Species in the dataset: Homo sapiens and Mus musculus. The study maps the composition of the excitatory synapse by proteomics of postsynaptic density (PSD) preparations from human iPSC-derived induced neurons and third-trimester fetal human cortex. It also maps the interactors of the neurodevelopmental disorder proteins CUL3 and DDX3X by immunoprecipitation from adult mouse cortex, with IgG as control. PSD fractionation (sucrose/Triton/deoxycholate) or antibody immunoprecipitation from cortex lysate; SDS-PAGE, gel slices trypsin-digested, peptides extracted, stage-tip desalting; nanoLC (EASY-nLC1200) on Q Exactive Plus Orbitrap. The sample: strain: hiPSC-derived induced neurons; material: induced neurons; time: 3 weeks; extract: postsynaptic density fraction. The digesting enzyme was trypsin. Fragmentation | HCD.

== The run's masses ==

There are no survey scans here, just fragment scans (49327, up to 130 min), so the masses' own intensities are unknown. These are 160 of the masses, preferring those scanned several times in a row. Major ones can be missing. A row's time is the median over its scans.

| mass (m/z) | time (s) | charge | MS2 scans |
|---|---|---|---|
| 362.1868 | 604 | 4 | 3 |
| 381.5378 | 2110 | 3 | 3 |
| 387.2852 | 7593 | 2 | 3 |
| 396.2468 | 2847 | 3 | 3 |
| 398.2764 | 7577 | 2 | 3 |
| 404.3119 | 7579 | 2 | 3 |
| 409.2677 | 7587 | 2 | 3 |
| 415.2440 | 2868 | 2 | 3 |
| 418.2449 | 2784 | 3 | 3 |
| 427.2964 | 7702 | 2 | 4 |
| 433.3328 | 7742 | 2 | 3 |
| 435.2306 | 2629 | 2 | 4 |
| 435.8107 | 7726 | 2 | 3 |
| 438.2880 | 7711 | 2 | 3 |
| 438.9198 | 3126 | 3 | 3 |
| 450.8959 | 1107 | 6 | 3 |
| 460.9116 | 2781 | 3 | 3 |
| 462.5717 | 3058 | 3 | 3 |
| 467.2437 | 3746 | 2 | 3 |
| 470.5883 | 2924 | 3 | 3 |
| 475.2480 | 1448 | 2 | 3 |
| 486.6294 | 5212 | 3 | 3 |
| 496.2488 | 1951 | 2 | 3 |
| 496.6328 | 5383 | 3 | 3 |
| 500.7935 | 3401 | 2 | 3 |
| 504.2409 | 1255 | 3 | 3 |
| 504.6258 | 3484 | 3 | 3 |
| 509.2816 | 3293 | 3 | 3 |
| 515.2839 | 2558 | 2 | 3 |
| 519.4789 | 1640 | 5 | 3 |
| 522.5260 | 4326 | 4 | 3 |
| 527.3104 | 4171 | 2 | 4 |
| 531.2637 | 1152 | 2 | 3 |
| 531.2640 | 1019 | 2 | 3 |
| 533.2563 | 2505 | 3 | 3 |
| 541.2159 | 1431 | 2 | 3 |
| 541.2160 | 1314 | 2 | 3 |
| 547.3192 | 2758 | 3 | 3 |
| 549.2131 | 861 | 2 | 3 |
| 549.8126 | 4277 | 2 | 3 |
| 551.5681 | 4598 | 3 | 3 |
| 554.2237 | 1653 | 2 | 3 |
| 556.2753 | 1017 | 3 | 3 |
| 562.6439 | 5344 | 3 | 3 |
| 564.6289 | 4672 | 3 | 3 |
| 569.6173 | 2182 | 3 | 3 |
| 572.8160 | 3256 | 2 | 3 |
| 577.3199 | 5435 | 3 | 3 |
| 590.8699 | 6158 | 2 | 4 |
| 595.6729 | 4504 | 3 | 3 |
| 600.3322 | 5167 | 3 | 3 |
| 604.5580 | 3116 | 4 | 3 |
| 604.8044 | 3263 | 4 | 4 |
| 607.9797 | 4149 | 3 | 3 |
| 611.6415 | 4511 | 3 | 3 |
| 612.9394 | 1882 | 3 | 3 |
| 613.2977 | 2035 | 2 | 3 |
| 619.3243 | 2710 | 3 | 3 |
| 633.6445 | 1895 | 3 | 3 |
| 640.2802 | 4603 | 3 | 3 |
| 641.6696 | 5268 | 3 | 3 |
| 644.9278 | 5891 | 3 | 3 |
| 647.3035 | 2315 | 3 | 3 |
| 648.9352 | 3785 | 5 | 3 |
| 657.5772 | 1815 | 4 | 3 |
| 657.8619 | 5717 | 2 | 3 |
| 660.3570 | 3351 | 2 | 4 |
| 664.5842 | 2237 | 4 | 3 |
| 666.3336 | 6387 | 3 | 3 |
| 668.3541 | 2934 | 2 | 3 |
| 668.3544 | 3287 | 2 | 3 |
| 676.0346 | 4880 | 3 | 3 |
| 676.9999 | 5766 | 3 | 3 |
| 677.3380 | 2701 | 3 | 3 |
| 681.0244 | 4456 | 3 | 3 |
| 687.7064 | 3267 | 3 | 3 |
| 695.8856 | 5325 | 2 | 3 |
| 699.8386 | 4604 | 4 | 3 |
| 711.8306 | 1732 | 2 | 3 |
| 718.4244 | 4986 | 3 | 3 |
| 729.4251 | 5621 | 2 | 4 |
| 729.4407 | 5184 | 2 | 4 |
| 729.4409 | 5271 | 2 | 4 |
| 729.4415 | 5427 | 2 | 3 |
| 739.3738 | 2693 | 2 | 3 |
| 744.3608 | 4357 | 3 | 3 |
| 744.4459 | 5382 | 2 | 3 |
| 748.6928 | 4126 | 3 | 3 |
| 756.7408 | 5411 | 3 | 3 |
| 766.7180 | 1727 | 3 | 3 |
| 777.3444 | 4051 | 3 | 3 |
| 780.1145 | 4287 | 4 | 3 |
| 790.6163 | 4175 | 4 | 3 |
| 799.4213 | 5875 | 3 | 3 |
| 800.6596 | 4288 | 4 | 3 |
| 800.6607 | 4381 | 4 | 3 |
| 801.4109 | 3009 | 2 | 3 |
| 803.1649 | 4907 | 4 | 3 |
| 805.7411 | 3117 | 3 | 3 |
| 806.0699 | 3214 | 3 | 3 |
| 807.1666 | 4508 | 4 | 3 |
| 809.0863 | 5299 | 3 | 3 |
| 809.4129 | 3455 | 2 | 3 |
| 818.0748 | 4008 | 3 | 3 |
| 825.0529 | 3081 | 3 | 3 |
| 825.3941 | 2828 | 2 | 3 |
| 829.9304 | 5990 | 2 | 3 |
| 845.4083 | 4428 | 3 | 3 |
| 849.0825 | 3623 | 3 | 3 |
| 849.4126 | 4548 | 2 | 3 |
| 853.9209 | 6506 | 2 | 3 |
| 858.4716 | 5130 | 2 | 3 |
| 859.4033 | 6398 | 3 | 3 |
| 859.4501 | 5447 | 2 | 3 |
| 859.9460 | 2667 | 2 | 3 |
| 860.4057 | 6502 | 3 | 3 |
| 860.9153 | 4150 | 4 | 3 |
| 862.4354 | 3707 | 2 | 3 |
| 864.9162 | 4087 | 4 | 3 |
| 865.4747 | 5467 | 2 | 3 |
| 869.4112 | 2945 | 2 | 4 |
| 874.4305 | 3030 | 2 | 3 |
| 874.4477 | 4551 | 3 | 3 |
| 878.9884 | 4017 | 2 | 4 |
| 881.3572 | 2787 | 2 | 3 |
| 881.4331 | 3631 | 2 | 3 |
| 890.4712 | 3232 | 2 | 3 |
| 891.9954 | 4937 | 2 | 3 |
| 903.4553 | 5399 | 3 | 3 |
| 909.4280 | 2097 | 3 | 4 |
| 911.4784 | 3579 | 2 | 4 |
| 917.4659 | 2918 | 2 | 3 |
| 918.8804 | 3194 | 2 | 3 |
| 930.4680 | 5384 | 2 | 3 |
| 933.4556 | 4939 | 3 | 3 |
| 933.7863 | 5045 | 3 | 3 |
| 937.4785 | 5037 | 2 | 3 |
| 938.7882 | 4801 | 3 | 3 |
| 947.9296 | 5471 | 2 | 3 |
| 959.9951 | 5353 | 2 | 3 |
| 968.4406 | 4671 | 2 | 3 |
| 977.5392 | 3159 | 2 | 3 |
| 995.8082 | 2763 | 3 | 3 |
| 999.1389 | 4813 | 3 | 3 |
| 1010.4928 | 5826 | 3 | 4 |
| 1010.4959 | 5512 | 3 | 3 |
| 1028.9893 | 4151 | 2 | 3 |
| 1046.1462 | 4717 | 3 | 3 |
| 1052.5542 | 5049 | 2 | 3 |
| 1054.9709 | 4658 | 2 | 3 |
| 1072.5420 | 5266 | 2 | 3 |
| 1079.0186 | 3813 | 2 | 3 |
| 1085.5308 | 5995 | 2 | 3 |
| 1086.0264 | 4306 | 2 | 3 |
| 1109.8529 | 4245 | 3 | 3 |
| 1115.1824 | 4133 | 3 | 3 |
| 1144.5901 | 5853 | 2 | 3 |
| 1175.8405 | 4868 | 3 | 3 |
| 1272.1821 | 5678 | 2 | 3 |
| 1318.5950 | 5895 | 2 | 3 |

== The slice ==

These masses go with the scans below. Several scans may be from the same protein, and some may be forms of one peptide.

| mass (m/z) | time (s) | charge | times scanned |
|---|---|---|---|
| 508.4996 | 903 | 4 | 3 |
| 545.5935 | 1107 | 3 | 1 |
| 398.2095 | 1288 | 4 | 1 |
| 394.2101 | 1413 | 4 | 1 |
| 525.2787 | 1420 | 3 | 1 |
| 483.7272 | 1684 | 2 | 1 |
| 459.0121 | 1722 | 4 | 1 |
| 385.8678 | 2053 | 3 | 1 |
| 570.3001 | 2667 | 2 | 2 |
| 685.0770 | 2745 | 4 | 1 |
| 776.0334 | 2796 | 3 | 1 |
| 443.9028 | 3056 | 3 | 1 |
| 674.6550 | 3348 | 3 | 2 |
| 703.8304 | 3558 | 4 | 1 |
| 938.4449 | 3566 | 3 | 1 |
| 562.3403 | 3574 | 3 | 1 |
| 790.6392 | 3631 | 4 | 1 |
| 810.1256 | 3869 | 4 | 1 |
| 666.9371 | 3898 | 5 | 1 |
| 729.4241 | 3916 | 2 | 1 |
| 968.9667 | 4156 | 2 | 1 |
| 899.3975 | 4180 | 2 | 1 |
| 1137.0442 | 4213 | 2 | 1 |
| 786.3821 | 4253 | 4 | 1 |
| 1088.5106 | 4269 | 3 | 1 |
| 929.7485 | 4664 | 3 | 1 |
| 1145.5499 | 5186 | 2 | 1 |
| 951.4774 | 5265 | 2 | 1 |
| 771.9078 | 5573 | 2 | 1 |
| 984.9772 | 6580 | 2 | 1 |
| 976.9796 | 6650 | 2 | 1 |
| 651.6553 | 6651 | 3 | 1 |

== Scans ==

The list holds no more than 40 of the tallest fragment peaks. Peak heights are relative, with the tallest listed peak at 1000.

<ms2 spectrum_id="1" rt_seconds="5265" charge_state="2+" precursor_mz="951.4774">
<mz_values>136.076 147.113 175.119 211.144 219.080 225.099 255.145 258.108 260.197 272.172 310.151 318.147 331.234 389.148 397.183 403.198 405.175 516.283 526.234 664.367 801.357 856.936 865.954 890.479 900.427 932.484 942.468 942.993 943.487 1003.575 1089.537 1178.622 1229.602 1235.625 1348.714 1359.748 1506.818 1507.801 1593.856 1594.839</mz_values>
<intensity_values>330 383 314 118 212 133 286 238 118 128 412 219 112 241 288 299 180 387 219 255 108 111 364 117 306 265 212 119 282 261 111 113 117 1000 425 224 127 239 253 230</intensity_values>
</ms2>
Marked peaks:
mz,ion
147.113,y1 +K
664.367,y5
1235.625,y11
1348.714,y12 +I
389.148,b4-H2O
942.468,precursor-H2O++
First choice: M[Oxidation]SATFIGN[Deamidated]NTAIQELFK (40%) / M[Oxidation]SATFIGNN[Deamidated]TAIQELFK (35%)

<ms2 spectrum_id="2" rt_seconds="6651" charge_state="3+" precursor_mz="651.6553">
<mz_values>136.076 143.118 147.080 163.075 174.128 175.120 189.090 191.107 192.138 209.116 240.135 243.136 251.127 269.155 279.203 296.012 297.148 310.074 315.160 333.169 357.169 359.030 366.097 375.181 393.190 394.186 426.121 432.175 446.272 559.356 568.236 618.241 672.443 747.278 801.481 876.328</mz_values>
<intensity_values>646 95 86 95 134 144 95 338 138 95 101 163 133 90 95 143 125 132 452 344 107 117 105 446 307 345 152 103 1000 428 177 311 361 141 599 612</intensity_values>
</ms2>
Marked peaks:
mz,ion
175.120,y1 +R
446.272,y4 +GIT
559.356,y5 +L
672.443,y6 +I
801.481,y7 +E
432.175,b3 +[Delta:H(2)C(2)]-EFE
618.241,b5 +GE
747.278,b6 +E
876.328,b7 +E
243.136,LE internal
136.076,imm. Y
First choice: [Delta:H(2)C(2)]-EFEGEEEYLEILGITR (85%)

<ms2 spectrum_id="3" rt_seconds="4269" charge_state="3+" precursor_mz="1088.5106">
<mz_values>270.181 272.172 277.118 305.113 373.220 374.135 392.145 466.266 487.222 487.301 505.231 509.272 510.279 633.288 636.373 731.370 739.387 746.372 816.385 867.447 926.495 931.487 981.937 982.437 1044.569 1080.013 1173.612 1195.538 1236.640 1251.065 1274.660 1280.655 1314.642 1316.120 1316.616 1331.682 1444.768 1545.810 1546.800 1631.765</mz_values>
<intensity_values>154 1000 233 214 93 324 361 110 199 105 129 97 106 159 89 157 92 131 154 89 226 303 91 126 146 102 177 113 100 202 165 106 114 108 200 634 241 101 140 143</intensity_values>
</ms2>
Marked peaks:
mz,ion
272.172,y2 +PR
373.220,y3 +T
510.279,y4 +H
739.387,y6 +TQ
867.447,y7 +Q
1631.765,y14
816.385,y14++
981.937,y17++ +TDD
1195.538,y21++
1316.120,y23++ +IQ
305.113,b2 +[Delta:H(2)C(2)]-DY
392.145,b3 +S
505.231,b4 +L
633.288,b5 +Q
746.372,b6 +I
1251.065,y22-NH3++
374.135,b3-H2O
487.222,b4-H2O
277.118,a2
982.437,y17++ isotope
1316.616,y23++ isotope
First choice: [Delta:H(2)C(2)]-DYSLQIQNVDVTDDGPYTC[Carbamidomethyl]SVQTQHTPR (90%)

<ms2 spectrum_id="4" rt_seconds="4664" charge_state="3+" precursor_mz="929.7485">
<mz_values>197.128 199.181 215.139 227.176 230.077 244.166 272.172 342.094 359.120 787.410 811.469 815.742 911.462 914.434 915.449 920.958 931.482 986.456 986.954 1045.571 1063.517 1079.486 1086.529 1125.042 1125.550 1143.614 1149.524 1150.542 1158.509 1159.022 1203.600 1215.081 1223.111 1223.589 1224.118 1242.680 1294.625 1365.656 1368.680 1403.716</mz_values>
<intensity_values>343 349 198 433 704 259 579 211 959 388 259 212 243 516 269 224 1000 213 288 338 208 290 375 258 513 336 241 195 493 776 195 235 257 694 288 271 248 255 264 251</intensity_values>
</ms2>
Marked peaks:
mz,ion
272.172,y2 +PR
914.434,y7
1086.529,y9 +AT
1223.589,y10 +H
1294.625,y11 +A
1365.656,y12 +A
986.456,y17++
1079.486,y18++ +W
1158.509,y20++ +GT
1215.081,y21++ +I
230.077,b2 +DN
359.120,b3 +E
1149.524,y20-H2O++
342.094,b3-NH3
986.954,y17++ isotope
First choice: DNEIGTWSDW[Dioxidation]SVAAHATPWTEEPR (30%) / DNEIGTW[Dioxidation]SDWSVAAHATPWTEEPR (5%)

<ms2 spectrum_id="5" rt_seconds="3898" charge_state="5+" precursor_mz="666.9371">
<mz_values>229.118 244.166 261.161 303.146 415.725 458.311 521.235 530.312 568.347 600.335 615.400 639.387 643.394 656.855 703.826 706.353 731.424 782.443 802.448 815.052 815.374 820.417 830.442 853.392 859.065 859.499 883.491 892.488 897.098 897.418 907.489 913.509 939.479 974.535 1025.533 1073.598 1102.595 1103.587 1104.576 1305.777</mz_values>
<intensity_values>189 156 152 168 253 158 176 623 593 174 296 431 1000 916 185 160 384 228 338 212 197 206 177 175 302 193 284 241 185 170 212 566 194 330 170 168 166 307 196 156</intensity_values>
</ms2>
Marked peaks: none
First choice: not identified

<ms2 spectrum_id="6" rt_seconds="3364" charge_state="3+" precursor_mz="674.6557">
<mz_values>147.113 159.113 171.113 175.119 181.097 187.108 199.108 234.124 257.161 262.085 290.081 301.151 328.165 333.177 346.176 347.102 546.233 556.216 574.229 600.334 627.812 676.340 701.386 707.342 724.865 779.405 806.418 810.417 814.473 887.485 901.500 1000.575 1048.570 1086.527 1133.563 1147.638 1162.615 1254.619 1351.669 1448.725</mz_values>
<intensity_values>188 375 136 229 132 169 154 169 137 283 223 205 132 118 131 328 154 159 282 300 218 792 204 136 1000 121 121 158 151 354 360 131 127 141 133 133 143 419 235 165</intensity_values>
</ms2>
Marked peaks:
mz,ion
147.113,y1 +K
333.177,y3 +GE
810.417,y6 +WYK
1086.527,y8 +FE
1254.619,y10 +PA
627.812,y10++
1351.669,y11 +P
676.340,y11++
1448.725,y12 +P
724.865,y12++
290.081,b2 +C[Carbamidomethyl]E
347.102,b3 +G
574.229,b6 +AGV
556.216,b6-H2O
262.085,a2
546.233,a6
First choice: C[Carbamidomethyl]EGAGVPPPAFEWYKGEK (99%)

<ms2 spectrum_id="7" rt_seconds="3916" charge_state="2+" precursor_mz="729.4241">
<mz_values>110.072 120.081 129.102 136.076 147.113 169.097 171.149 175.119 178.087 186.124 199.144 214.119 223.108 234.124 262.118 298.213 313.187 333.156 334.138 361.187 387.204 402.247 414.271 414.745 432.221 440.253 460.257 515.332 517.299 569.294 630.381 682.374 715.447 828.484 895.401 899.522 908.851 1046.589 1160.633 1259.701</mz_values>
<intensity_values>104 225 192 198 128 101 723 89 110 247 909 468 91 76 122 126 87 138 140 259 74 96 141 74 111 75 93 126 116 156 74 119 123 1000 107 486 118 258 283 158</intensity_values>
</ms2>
Marked peaks:
mz,ion
147.113,y1 +K
517.299,y4 +QEI
630.381,y5 +I
828.484,y7 +PT
414.745,y7++
899.522,y8 +A
1046.589,y9 +F
1160.633,y10 +N
1259.701,y11 +V
199.144,b2 +VV
298.213,b3 +V
129.102,y1-H2O
171.149,a2
169.097,AP internal
186.124,VN-CO internal
214.119,VN internal
234.124,NF-CO internal
262.118,NF internal
313.187,VVN internal
333.156,NFA internal
361.187,VNF internal
432.221,VNFA internal
440.253,PTIQ internal
460.257,VVNF internal
569.294,PTIQE internal
682.374,PTIQEI internal
120.081,imm. F
First choice: VVVNFAPTIQEIK (99%)

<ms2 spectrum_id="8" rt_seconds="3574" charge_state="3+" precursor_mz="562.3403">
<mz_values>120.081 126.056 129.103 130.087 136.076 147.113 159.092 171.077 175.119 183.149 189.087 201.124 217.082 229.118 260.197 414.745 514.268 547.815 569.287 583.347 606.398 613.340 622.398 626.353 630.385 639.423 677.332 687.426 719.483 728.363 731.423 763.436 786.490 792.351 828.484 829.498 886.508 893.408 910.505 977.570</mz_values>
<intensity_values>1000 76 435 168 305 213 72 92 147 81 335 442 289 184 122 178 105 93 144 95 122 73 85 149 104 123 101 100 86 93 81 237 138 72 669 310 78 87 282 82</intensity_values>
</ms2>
Compared with scan 7, the neutral mass is about 227.17 Da heavier. Shared peaks include that scan's y1, y5, y7 and y7++.
Marked peaks:
mz,ion
147.113,y1 +K
260.197,y2 +I
630.385,y5 +IQE
828.484,y7 +PT
414.745,y7++
639.423,b6
786.490,b7 +F
129.103,y1-H2O
130.087,y1-NH3
622.398,b6-NH3
120.081,imm. F
First choice: VKVVVNFAPTIQEIK (99%)

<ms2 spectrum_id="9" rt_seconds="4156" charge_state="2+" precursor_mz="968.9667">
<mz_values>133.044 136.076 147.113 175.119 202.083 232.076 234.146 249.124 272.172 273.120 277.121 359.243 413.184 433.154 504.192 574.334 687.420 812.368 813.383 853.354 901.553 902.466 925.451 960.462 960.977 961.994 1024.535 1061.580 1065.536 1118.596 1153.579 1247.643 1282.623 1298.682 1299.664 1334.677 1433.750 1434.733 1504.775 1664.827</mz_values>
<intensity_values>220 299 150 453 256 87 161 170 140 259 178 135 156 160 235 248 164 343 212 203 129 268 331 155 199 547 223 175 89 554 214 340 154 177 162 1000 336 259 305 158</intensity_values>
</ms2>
Marked peaks:
mz,ion
175.119,y1 +R
359.243,y3 +AL
574.334,y5 +SQ
687.420,y6 +L
901.553,y8 +TL
1061.580,y9 +C[Carbamidomethyl]
1118.596,y10 +G
1247.643,y11 +E
1334.677,y12 +S
1433.750,y13 +V
1504.775,y14 +A
1664.827,y15 +C[Carbamidomethyl]
202.083,b2 +NS
273.120,b3 +A
433.154,b4 +C[Carbamidomethyl]
504.192,b5 +A
960.462,precursor-NH3++
232.076,AC[Carbamidomethyl] internal
133.044,imm. C(cam)
First choice: NSAC[Carbamidomethyl]AVSEGC[Carbamidomethyl]TLLSQALR (99%)

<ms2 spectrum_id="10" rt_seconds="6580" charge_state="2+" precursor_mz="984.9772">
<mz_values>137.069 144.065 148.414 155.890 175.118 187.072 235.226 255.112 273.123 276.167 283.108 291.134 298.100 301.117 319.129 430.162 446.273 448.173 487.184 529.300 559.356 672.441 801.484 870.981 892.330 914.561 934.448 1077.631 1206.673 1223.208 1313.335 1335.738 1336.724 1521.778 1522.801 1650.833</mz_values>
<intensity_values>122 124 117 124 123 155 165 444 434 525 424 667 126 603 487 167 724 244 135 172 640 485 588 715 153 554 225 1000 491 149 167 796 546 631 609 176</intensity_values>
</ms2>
Compared with scan 2, this peptide measures about 16.00 Da heavier. Recurring here: that scan's y1, y4, y5, y6 and y7. Moved by the same mass: scan 2's b3 to 448.173, b7 to 892.330.
Marked peaks:
mz,ion
175.118,y1 +R
276.167,y2 +T
446.273,y4 +GI
559.356,y5 +L
672.441,y6 +I
801.484,y7 +E
914.561,y8 +L
1077.631,y9 +Y
1206.673,y10 +E
1521.778,y13 +GEE
1650.833,y14 +E
319.129,b2 +[Acetyl]-EF
448.173,b3 +E
892.330,b7
301.117,b2-H2O
430.162,b3-H2O
487.184,b4-H2O
144.065,a1
291.134,a2
187.072,EG internal
First choice: [Acetyl]-EFEGEEEYLEILGITR (65%)

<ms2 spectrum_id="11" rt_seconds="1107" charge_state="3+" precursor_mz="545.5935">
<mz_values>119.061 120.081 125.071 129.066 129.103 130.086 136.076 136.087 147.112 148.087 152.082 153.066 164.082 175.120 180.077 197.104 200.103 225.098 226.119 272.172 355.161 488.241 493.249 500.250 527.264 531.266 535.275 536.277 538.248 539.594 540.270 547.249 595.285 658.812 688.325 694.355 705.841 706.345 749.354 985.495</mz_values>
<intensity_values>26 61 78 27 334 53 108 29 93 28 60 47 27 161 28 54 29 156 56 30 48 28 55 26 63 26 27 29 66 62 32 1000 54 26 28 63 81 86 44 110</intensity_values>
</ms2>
Marked peaks:
mz,ion
175.120,y1 +R
595.285,y4 +QYE
694.355,y5 +V
985.495,y7 +PH[Carbamidomethyl]
493.249,y7++
705.841,y11++
749.354,y12++ +S
225.098,b2 +HS
197.104,a2
539.594,precursor-H2O+++
355.161,PQE internal
136.076,imm. Y
706.345,y11++ isotope
First choice: HSPQEAPH[Carbamidomethyl]VQYER (75%)

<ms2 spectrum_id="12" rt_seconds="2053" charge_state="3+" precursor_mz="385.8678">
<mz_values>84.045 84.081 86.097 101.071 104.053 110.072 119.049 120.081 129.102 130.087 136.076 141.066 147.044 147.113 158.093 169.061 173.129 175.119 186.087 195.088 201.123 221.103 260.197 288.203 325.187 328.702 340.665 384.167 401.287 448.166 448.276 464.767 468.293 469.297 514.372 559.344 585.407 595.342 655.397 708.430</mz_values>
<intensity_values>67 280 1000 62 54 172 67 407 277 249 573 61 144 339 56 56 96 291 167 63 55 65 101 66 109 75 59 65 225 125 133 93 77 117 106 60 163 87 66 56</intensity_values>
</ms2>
Marked peaks:
mz,ion
147.113,y1 +K
260.197,y2 +I
448.276,y4 +ST
595.342,y5 +F
708.430,y6 +L
448.166,b3 +YM[Oxidation]H
129.102,y1-H2O
130.087,y1-NH3
384.167,b3-CH4SO
84.081,imm. K-NH3
86.097,imm. L/I
104.053,imm. M
110.072,imm. H
120.081,imm. F
136.076,imm. Y
First choice: YM[Oxidation]HLFSTIK (99%)

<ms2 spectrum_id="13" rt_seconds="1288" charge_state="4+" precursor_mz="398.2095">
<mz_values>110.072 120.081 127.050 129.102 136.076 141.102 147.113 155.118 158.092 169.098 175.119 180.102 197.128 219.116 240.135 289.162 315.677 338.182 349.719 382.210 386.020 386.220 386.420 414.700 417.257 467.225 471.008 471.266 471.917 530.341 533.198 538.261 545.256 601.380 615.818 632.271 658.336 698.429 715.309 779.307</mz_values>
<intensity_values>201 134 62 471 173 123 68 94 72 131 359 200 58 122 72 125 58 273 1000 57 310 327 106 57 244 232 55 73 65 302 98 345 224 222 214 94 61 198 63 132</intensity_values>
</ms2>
Marked peaks:
mz,ion
175.119,y1 +R
289.162,y2 +N
417.257,y3 +K
530.341,y4 +L
601.380,y5 +A
698.429,y6 +P
349.719,y6++
615.818,y10++
158.092,y1-NH3
197.128,b2-CH4SO
382.210,precursor-CH4SO++++
First choice: IM[Oxidation]VC[Carbamidomethyl]EKDPALKNR (99%)

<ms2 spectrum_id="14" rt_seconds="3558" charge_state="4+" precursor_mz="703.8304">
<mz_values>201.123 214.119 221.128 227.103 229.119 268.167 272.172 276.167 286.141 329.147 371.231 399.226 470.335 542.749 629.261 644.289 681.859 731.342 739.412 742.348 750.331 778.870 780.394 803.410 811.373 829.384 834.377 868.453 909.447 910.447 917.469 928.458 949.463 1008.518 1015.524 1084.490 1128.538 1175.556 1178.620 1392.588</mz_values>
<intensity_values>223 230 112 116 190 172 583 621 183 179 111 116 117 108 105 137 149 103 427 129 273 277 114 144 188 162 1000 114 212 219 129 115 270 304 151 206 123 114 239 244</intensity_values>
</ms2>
Marked peaks:
mz,ion
276.167,y2 +TR
644.289,y9++
750.331,y11++ +PD
834.377,y13++ +PA
1128.538,b11-NH3
268.167,AVP internal
First choice: QASLKC[Carbamidomethyl]EASAVPAPDFEWYRDDTR (60%)

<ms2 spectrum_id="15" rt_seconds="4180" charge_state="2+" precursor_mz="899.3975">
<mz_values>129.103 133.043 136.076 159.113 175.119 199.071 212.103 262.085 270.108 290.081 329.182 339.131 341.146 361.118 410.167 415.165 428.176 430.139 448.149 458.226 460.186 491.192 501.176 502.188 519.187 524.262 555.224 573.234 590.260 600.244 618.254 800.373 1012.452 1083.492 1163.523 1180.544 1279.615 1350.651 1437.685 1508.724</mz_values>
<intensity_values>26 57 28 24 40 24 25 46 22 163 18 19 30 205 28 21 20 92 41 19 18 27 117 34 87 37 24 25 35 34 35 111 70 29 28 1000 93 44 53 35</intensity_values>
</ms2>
Marked peaks:
mz,ion
175.119,y1 +R
524.262,y3 +WY
800.373,y5 +FE
1012.452,y7 +PD
1083.492,y8 +A
1180.544,y9 +P
1279.615,y10 +V
1350.651,y11 +A
1437.685,y12 +S
1508.724,y13 +A
290.081,b2 +C[Carbamidomethyl]E
361.118,b3 +A
448.149,b4 +S
519.187,b5 +A
618.254,b6 +V
1163.523,y9-NH3
430.139,b4-H2O
501.176,b5-H2O
600.244,b6-H2O
133.043,a1
262.085,a2
491.192,a5
590.260,a6
329.182,ASAV internal
136.076,imm. Y
First choice: C[Carbamidomethyl]EASAVPAPDFEWYR (99%)

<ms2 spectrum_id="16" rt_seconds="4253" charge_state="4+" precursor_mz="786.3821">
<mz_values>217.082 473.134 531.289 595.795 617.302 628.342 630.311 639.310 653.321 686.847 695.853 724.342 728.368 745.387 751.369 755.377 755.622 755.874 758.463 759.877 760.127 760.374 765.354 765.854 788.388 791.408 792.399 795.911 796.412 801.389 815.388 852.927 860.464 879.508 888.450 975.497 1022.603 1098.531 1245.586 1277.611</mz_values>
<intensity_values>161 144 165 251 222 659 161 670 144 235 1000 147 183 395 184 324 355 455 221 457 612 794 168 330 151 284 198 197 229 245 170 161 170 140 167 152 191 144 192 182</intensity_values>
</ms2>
Marked peaks: none
First choice: unassigned

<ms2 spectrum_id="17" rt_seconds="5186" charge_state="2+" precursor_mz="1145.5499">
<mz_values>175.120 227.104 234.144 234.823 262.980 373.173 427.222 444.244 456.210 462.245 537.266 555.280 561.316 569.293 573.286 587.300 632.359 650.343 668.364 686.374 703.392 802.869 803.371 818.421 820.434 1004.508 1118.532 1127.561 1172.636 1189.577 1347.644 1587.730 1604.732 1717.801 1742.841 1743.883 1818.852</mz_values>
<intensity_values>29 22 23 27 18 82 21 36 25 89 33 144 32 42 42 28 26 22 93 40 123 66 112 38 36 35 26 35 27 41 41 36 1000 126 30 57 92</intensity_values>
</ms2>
Marked peaks:
mz,ion
175.120,y1 +R
462.245,y3 +TW
561.316,y4 +V
632.359,y5 +A
703.392,y6 +A
818.421,y7 +D
1004.508,y8 +W
1118.532,y9 +N
1189.577,y10 +A
1347.644,y12 +GT
1604.732,y14 +PC[Carbamidomethyl]
802.869,y14++
1717.801,y15 +L
1818.852,y16 +T
373.173,b4
573.286,b6 +VT
686.374,b7 +L
1587.730,b15
555.280,b6-H2O
668.364,b7-H2O
803.371,y14++ isotope
First choice: LGSDVTLPC[Carbamidomethyl]GTANWDAAVTWR (99%)

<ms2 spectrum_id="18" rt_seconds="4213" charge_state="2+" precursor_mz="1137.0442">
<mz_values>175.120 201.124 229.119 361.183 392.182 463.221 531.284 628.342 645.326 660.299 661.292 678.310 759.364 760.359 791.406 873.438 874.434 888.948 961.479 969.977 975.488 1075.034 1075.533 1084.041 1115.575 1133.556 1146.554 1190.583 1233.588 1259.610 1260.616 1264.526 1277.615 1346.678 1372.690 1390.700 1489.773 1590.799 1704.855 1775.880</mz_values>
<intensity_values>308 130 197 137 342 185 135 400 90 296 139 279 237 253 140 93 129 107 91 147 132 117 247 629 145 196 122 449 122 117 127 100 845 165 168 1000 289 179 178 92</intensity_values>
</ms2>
Marked peaks:
mz,ion
175.120,y1 +R
361.183,y3 +AD
229.119,b2 +DL
392.182,b3 +Y
463.221,b4 +A
678.310,b6 +NT
660.299,b6-H2O
759.364,b7-H2O
760.359,b7-NH3
873.438,b8-NH3
201.124,a2
First choice: DLYANTVLSGGTTMYPDIADR (90%)

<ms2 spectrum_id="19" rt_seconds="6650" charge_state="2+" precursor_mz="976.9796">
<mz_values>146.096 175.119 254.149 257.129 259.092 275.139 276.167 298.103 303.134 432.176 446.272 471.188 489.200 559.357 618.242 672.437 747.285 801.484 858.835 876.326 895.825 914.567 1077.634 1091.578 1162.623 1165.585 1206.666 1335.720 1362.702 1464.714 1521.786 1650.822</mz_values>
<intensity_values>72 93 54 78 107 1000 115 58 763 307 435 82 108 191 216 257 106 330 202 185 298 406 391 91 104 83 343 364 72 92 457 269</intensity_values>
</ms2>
Same neutral mass as scan 2, in a different charge state and at about the same time. The peaks in common include that scan's b5, b6, b7, y1, y4, y5, y6 and y7.
Marked peaks:
mz,ion
175.119,y1 +R
276.167,y2 +T
446.272,y4 +GI
559.357,y5 +L
672.437,y6 +I
801.484,y7 +E
914.567,y8 +L
1077.634,y9 +Y
1206.666,y10 +E
1335.720,y11 +E
1521.786,y13 +GE
1650.822,y14 +E
303.134,b2 +[Delta:H(2)C(2)]-EF
432.176,b3 +E
489.200,b4 +G
618.242,b5 +E
747.285,b6 +E
876.326,b7 +E
471.188,b4-H2O
275.139,a2
259.092,EE internal
First choice: [Delta:H(2)C(2)]-EFEGEEEYLEILGITR (90%)

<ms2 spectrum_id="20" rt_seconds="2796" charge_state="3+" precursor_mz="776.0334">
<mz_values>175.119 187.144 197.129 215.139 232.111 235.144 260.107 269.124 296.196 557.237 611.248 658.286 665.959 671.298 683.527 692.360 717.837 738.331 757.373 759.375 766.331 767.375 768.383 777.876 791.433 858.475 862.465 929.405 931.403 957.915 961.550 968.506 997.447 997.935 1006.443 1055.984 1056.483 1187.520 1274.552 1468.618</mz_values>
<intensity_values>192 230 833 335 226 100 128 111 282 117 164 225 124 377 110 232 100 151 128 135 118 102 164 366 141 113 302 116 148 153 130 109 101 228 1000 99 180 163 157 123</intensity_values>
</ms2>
Marked peaks: none
First choice: unidentified

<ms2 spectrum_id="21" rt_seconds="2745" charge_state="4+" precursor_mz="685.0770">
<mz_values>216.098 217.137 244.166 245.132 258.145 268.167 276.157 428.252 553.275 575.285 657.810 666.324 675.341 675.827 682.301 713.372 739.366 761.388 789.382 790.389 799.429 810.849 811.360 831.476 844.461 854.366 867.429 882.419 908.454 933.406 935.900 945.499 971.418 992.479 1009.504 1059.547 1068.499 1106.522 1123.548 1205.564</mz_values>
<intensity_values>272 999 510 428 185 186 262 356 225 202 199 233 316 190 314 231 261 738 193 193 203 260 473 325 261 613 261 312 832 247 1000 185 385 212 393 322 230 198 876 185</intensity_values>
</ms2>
Marked peaks:
mz,ion
244.166,y2 +PK
739.366,y6
867.429,y7 +Q
657.810,y11++
811.360,y14++ +GSY
933.406,y16++ +DE
268.167,b2 +[Delta:H(2)C(2)]-IQ
First choice: [Delta:H(2)C(2)]-IQKVDVYDEGSYTC[Carbamidomethyl]SVQTQHEPK (30%)

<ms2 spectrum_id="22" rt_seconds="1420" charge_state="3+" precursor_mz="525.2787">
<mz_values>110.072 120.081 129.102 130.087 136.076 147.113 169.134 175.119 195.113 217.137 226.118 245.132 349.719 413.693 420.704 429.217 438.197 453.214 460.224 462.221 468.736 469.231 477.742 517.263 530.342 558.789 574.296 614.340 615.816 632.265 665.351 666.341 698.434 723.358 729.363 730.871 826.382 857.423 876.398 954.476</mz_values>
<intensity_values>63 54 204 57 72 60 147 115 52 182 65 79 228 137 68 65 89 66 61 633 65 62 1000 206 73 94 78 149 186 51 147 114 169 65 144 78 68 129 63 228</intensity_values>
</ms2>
Compared with scan 13, this peptide measures about 15.99 Da lighter. The peaks in common include that scan's y1, y4, y6, y6++ and y10++.
Marked peaks:
mz,ion
175.119,y1 +R
530.342,y4 +LKN
698.434,y6 +PA
349.719,y6++
615.816,y10++
665.351,y11++ +V
730.871,y12++ +M
245.132,b2 +IM
876.398,b7
217.137,a2
First choice: IMVC[Carbamidomethyl]EKDPALKNR (99%)

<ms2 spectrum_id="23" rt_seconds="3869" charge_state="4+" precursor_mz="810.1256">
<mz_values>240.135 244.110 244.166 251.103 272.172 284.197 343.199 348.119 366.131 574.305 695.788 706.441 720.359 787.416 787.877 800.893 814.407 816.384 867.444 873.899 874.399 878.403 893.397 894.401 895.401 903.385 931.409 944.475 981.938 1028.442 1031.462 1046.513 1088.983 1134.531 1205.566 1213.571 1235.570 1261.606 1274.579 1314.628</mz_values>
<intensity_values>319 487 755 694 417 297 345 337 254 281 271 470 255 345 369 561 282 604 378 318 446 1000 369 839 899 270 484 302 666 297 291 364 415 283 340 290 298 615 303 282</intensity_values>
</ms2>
Against scan 3, the neutral mass is about 26.04 Da lighter. Shared peaks include that scan's y2, y7, y14++ and y17++.
Marked peaks:
mz,ion
272.172,y2 +PR
867.444,y7
1213.571,y10 +C[Carbamidomethyl]SV
1314.628,y11 +T
787.877,y13++ +PY
816.384,y14++ +G
873.899,y15++ +D
931.409,y16++ +D
981.938,y17++ +T
1031.462,y18++ +V
1088.983,y19++ +D
366.131,b3 +DYS
720.359,b6 +LQI
348.119,b3-H2O
251.103,a2
874.399,y15++ isotope
First choice: DYSLQIQNVDVTDDGPYTC[Carbamidomethyl]SVQTQHTPR (90%)

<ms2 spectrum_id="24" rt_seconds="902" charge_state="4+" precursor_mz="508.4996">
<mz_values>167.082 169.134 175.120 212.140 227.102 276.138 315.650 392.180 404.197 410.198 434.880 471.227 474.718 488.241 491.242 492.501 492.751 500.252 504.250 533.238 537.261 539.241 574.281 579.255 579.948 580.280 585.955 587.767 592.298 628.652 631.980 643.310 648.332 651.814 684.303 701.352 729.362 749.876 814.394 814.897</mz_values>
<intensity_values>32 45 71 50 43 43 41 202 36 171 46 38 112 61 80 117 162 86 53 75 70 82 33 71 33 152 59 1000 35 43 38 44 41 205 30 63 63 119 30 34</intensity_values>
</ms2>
Marked peaks:
mz,ion
175.120,y1 +R
491.242,y4 +MAN
410.198,y7++ +GRD
474.718,y8++ +E
539.241,y9++ +E
587.767,y10++ +P
392.180,y10+++
651.814,y11++ +K
434.880,y11+++
701.352,y12++ +V
749.876,y13++ +P
500.252,y13+++
814.394,y14++ +E
585.955,y15+++ +Q
628.652,y16+++ +K
276.138,b2 +M[Oxidation]K
404.197,b3 +Q
533.238,b4 +E
315.650,b5++ +P
729.362,b6 +V
579.255,y10-NH3++
643.310,y11-NH3++
212.140,b2-CH4SO
492.501,precursor-CH4SO++++
504.250,precursor-NH3++++
227.102,EP internal
492.751,precursor-CH4SO++++ isotope
814.897,y14++ isotope
First choice: M[Oxidation]KQEPVKPEEGRDMANR (99%)

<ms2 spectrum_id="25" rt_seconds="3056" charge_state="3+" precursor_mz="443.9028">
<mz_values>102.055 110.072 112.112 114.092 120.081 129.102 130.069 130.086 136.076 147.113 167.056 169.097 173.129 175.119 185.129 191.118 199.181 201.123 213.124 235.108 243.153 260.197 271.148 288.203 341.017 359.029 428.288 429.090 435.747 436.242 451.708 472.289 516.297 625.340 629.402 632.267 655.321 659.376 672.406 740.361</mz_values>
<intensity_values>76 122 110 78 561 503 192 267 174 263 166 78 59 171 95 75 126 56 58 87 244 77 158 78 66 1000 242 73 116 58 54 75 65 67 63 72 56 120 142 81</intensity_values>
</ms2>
Marked peaks:
mz,ion
147.113,y1 +K
260.197,y2 +L
428.288,y4 +PA
271.148,b2 +[Delta:H(2)C(2)]-IM
451.708,b7++
129.102,y1-H2O
130.086,y1-NH3
112.112,a1
243.153,a2
102.055,imm. E
First choice: [Delta:H(2)C(2)]-IMVC[Carbamidomethyl]EKDPALK (35%)

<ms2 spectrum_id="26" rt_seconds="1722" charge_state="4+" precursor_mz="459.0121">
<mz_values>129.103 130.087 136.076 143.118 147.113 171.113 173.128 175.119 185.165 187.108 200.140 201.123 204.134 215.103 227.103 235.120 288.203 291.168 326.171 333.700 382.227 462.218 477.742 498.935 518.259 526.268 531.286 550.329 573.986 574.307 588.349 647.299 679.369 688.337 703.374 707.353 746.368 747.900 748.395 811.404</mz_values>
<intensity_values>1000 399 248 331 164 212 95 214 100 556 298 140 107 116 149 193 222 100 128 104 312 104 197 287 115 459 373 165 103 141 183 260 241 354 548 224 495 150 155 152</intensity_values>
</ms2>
Marked peaks:
mz,ion
147.113,y1 +K
204.134,y2 +G
291.168,y3 +S
550.329,y10++
679.369,y12++ +EE
747.900,y13++ +H
498.935,y13+++
531.286,y14+++ +P
573.986,y15+++ +K
129.103,y1-H2O
130.087,y1-NH3
187.108,y2-NH3
748.395,y13++ isotope
First choice: LKPHEEPLRSEILSGK (99%)

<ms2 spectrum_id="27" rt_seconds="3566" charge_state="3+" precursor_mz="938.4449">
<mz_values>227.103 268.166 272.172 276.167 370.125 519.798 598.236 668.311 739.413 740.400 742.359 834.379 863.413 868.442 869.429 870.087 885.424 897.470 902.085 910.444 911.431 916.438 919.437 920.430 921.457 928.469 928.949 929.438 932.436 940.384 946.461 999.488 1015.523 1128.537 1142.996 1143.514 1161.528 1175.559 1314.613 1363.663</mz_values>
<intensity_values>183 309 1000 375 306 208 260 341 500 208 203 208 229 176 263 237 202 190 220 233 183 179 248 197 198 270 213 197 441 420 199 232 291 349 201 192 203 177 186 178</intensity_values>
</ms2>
Marked peaks:
mz,ion
276.167,y2 +TR
834.379,y13++
919.437,y15++ +AV
1142.996,y19++
1128.537,b11-NH3
932.436,precursor-NH3+++
First choice: QASLKC[Carbamidomethyl]EASAVPAPDFEWYRDDTR selected as M+1 (60%)

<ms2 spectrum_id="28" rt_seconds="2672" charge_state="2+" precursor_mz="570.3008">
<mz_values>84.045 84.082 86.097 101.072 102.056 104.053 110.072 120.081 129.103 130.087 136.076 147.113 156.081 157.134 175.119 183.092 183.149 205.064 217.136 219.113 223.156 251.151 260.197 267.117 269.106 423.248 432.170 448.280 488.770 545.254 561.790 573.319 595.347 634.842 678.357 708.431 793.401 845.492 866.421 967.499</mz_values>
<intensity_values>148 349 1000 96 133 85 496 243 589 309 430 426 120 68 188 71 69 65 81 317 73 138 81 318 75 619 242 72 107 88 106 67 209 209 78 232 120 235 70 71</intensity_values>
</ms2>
Compared with scan 12, the neutral mass is about 15.99 Da lighter. The peaks in common include scan 12's y1, y2, y4, y5 and y6. Shifted by that mass: that scan's b3 to 432.170.
Marked peaks:
mz,ion
147.113,y1 +K
260.197,y2 +I
448.280,y4 +ST
595.347,y5 +F
708.431,y6 +L
845.492,y7 +H
423.248,y7++
488.770,y8++ +M
432.170,b3 +YMH
545.254,b4 +L
129.103,y1-H2O
130.087,y1-NH3
267.117,a2
561.790,precursor-NH3++
223.156,HL-CO internal
251.151,HL internal
269.106,MH internal
84.082,imm. K-NH3
86.097,imm. L/I
104.053,imm. M
110.072,imm. H
120.081,imm. F
136.076,imm. Y
First choice: YMHLFSTIK (99%)

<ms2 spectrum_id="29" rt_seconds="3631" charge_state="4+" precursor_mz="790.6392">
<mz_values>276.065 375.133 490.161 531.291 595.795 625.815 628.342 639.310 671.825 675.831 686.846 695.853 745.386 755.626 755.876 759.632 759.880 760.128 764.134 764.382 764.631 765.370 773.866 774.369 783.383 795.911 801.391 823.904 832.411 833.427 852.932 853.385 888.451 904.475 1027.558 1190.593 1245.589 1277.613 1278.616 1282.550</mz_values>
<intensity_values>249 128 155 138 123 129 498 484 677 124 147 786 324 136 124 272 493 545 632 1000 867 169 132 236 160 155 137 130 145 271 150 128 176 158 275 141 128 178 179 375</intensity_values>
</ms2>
Marked peaks:
mz,ion
276.065,b2 +C[Carbamidomethyl]D
375.133,b3 +V
490.161,b4 +D
1278.616,b10
832.411,b14++
773.866,b13-H2O++
774.369,b13-NH3++
823.904,b14-NH3++
1277.613,b23-NH3++
First choice: C[Carbamidomethyl]DVDIRKDLYANTVLSGGTTMYPDIADR (60%)

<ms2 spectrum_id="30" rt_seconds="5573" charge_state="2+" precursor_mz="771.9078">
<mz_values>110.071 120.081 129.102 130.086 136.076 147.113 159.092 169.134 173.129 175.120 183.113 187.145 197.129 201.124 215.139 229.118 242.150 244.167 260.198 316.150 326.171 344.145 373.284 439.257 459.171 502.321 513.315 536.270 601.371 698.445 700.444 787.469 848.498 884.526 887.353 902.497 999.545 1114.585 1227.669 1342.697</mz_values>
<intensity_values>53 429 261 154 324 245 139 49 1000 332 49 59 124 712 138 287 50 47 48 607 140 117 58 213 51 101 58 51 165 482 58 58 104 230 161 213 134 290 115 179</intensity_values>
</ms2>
Marked peaks:
mz,ion
147.113,y1 +K
260.198,y2 +I
373.284,y3 +L
502.321,y4 +E
698.445,y6 +PV
884.526,y7 +W
999.545,y8 +D
1114.585,y9 +D
1227.669,y10 +L
1342.697,y11 +D
201.124,b2 +SL
316.150,b3 +D
129.102,y1-H2O
130.086,y1-NH3
183.113,b2-H2O
173.129,a2
169.134,PV-CO internal
197.129,PV internal
229.118,LD internal
326.171,PVE internal
344.145,DLD internal
439.257,PVEL internal
459.171,DLDD internal
159.092,imm. W
First choice: SLDLDDWPVELIK (99%)

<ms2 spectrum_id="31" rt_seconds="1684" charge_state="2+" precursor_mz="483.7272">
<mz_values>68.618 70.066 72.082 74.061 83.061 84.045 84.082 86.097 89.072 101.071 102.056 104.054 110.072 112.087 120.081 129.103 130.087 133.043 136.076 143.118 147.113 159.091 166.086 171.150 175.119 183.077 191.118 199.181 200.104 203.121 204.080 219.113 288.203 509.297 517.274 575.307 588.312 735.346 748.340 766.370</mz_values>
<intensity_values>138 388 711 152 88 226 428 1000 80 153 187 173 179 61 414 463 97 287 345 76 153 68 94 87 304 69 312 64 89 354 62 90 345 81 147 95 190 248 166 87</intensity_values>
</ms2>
Marked peaks:
mz,ion
175.119,y1 +R
288.203,y2 +I
517.274,y5 +GGD
588.312,y6 +A
748.340,y7 +C[Carbamidomethyl]
219.113,b2 +AF
191.118,a2
86.097,imm. L/I
112.087,imm. R-NH3
120.081,imm. F
133.043,imm. C(cam)
First choice: AFC[Carbamidomethyl]AGGDIR (99%)

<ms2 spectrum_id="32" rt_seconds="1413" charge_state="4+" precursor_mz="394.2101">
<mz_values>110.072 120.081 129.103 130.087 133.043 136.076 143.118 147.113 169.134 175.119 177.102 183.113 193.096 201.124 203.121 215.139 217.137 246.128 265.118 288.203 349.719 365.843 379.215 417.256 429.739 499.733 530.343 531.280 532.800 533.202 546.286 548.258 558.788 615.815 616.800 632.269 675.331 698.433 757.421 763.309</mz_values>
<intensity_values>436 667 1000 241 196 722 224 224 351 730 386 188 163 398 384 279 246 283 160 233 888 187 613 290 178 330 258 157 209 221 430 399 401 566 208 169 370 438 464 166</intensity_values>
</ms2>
The same neutral mass as scan 22, in a different charge state and at about the same time. Shared peaks include that scan's y1, y4, y6, y6++ and y10++.
Marked peaks:
mz,ion
175.119,y1 +R
417.256,y3 +KN
530.343,y4 +L
698.433,y6 +PA
349.719,y6++
615.815,y10++
217.137,a2
533.202,C[Carbamidomethyl]EKD internal
133.043,imm. C(cam)
First choice: IMVC[Carbamidomethyl]EKDPALKNR (90%)

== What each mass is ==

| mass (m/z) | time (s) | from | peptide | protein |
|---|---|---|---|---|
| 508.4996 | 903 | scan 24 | M[Oxidation]KQEPVKPEEGRDMANR | RHOA |
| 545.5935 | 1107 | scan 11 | HSPQEAPH[Carbamidomethyl]VQYER (uncertain) | CNTFR, if the peptide is right |
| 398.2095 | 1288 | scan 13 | IM[Oxidation]VC[Carbamidomethyl]EKDPALKNR | CNTFR |
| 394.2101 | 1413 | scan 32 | IMVC[Carbamidomethyl]EKDPALKNR | CNTFR |
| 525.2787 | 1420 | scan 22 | IMVC[Carbamidomethyl]EKDPALKNR | CNTFR |
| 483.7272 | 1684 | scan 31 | AFC[Carbamidomethyl]AGGDIR | HIBCH |
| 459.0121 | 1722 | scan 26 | LKPHEEPLRSEILSGK | PTPN9 |
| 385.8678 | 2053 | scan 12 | YM[Oxidation]HLFSTIK | CNTFR |
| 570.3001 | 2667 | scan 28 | YMHLFSTIK | CNTFR |
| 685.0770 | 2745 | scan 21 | [Delta:H(2)C(2)]-IQKVDVYDEGSYTC[Carbamidomethyl]SVQTQHEPK (only a guess) | LSAMP, if the peptide is right |
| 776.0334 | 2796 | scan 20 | unlabelled | - |
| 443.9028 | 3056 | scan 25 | [Delta:H(2)C(2)]-IMVC[Carbamidomethyl]EKDPALK (only a guess) | CNTFR, if the peptide is right |
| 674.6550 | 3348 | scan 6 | C[Carbamidomethyl]EGAGVPPPAFEWYKGEK | NEGR1 |
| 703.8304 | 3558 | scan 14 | QASLKC[Carbamidomethyl]EASAVPAPDFEWYRDDTR (uncertain) | LSAMP, if the peptide is right |
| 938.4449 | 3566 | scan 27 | QASLKC[Carbamidomethyl]EASAVPAPDFEWYRDDTR selected as M+1 (uncertain) | LSAMP, if the peptide is right |
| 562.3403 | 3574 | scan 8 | VKVVVNFAPTIQEIK | NEGR1 |
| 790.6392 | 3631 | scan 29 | C[Carbamidomethyl]DVDIRKDLYANTVLSGGTTMYPDIADR (uncertain) | Actb, if the peptide is right |
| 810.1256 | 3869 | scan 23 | DYSLQIQNVDVTDDGPYTC[Carbamidomethyl]SVQTQHTPR | NEGR1 |
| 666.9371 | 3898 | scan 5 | unlabelled | - |
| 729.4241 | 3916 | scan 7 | VVVNFAPTIQEIK | NEGR1 |
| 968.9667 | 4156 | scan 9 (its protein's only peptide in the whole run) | NSAC[Carbamidomethyl]AVSEGC[Carbamidomethyl]TLLSQALR | TLNRD1 (rests on one peptide) |
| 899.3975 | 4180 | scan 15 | C[Carbamidomethyl]EASAVPAPDFEWYR | LSAMP |
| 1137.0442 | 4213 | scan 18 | DLYANTVLSGGTTMYPDIADR | Actb |
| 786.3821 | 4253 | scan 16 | unlabelled | - |
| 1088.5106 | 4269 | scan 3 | [Delta:H(2)C(2)]-DYSLQIQNVDVTDDGPYTC[Carbamidomethyl]SVQTQHTPR | NEGR1 |
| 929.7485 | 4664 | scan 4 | DNEIGTWSDW[Dioxidation]SVAAHATPWTEEPR (only a guess) | CNTFR, if the peptide is right |
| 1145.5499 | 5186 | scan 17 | LGSDVTLPC[Carbamidomethyl]GTANWDAAVTWR | CNTFR |
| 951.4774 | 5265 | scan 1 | M[Oxidation]SATFIGN[Deamidated]NTAIQELFK (only a guess) | TUBB8, if the peptide is right |
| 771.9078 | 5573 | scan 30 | SLDLDDWPVELIK | AGAP1 |
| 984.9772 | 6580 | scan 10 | [Acetyl]-EFEGEEEYLEILGITR (uncertain) | LSAMP, if the peptide is right |
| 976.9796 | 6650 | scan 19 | [Delta:H(2)C(2)]-EFEGEEEYLEILGITR | LSAMP |
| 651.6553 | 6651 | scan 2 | [Delta:H(2)C(2)]-EFEGEEEYLEILGITR | LSAMP |

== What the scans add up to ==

- Scans 2, 15 and 19: 2 peptides of Limbic system-associated membrane protein (LSAMP, Q13449). These scans cover residues 174-189 and 239-253 of its 338 residues. Scans 10, 14, 21 and 27 may belong here too.
- Scans 3, 6, 7, 8 and 23: 4 peptides of Neuronal growth regulator 1 (NEGR1, Q7Z3B1). These scans cover residues 100-127, 217-231 and 245-262 of its 354 residues.
- Scans 12, 13, 17, 22, 28 and 32: 3 peptides of Ciliary neurotrophic factor receptor subunit alpha (CNTFR, P26992). These scans cover residues 38-58, 151-163 and 168-176 of its 372 residues. Scans 4, 11 and 25 may belong here too.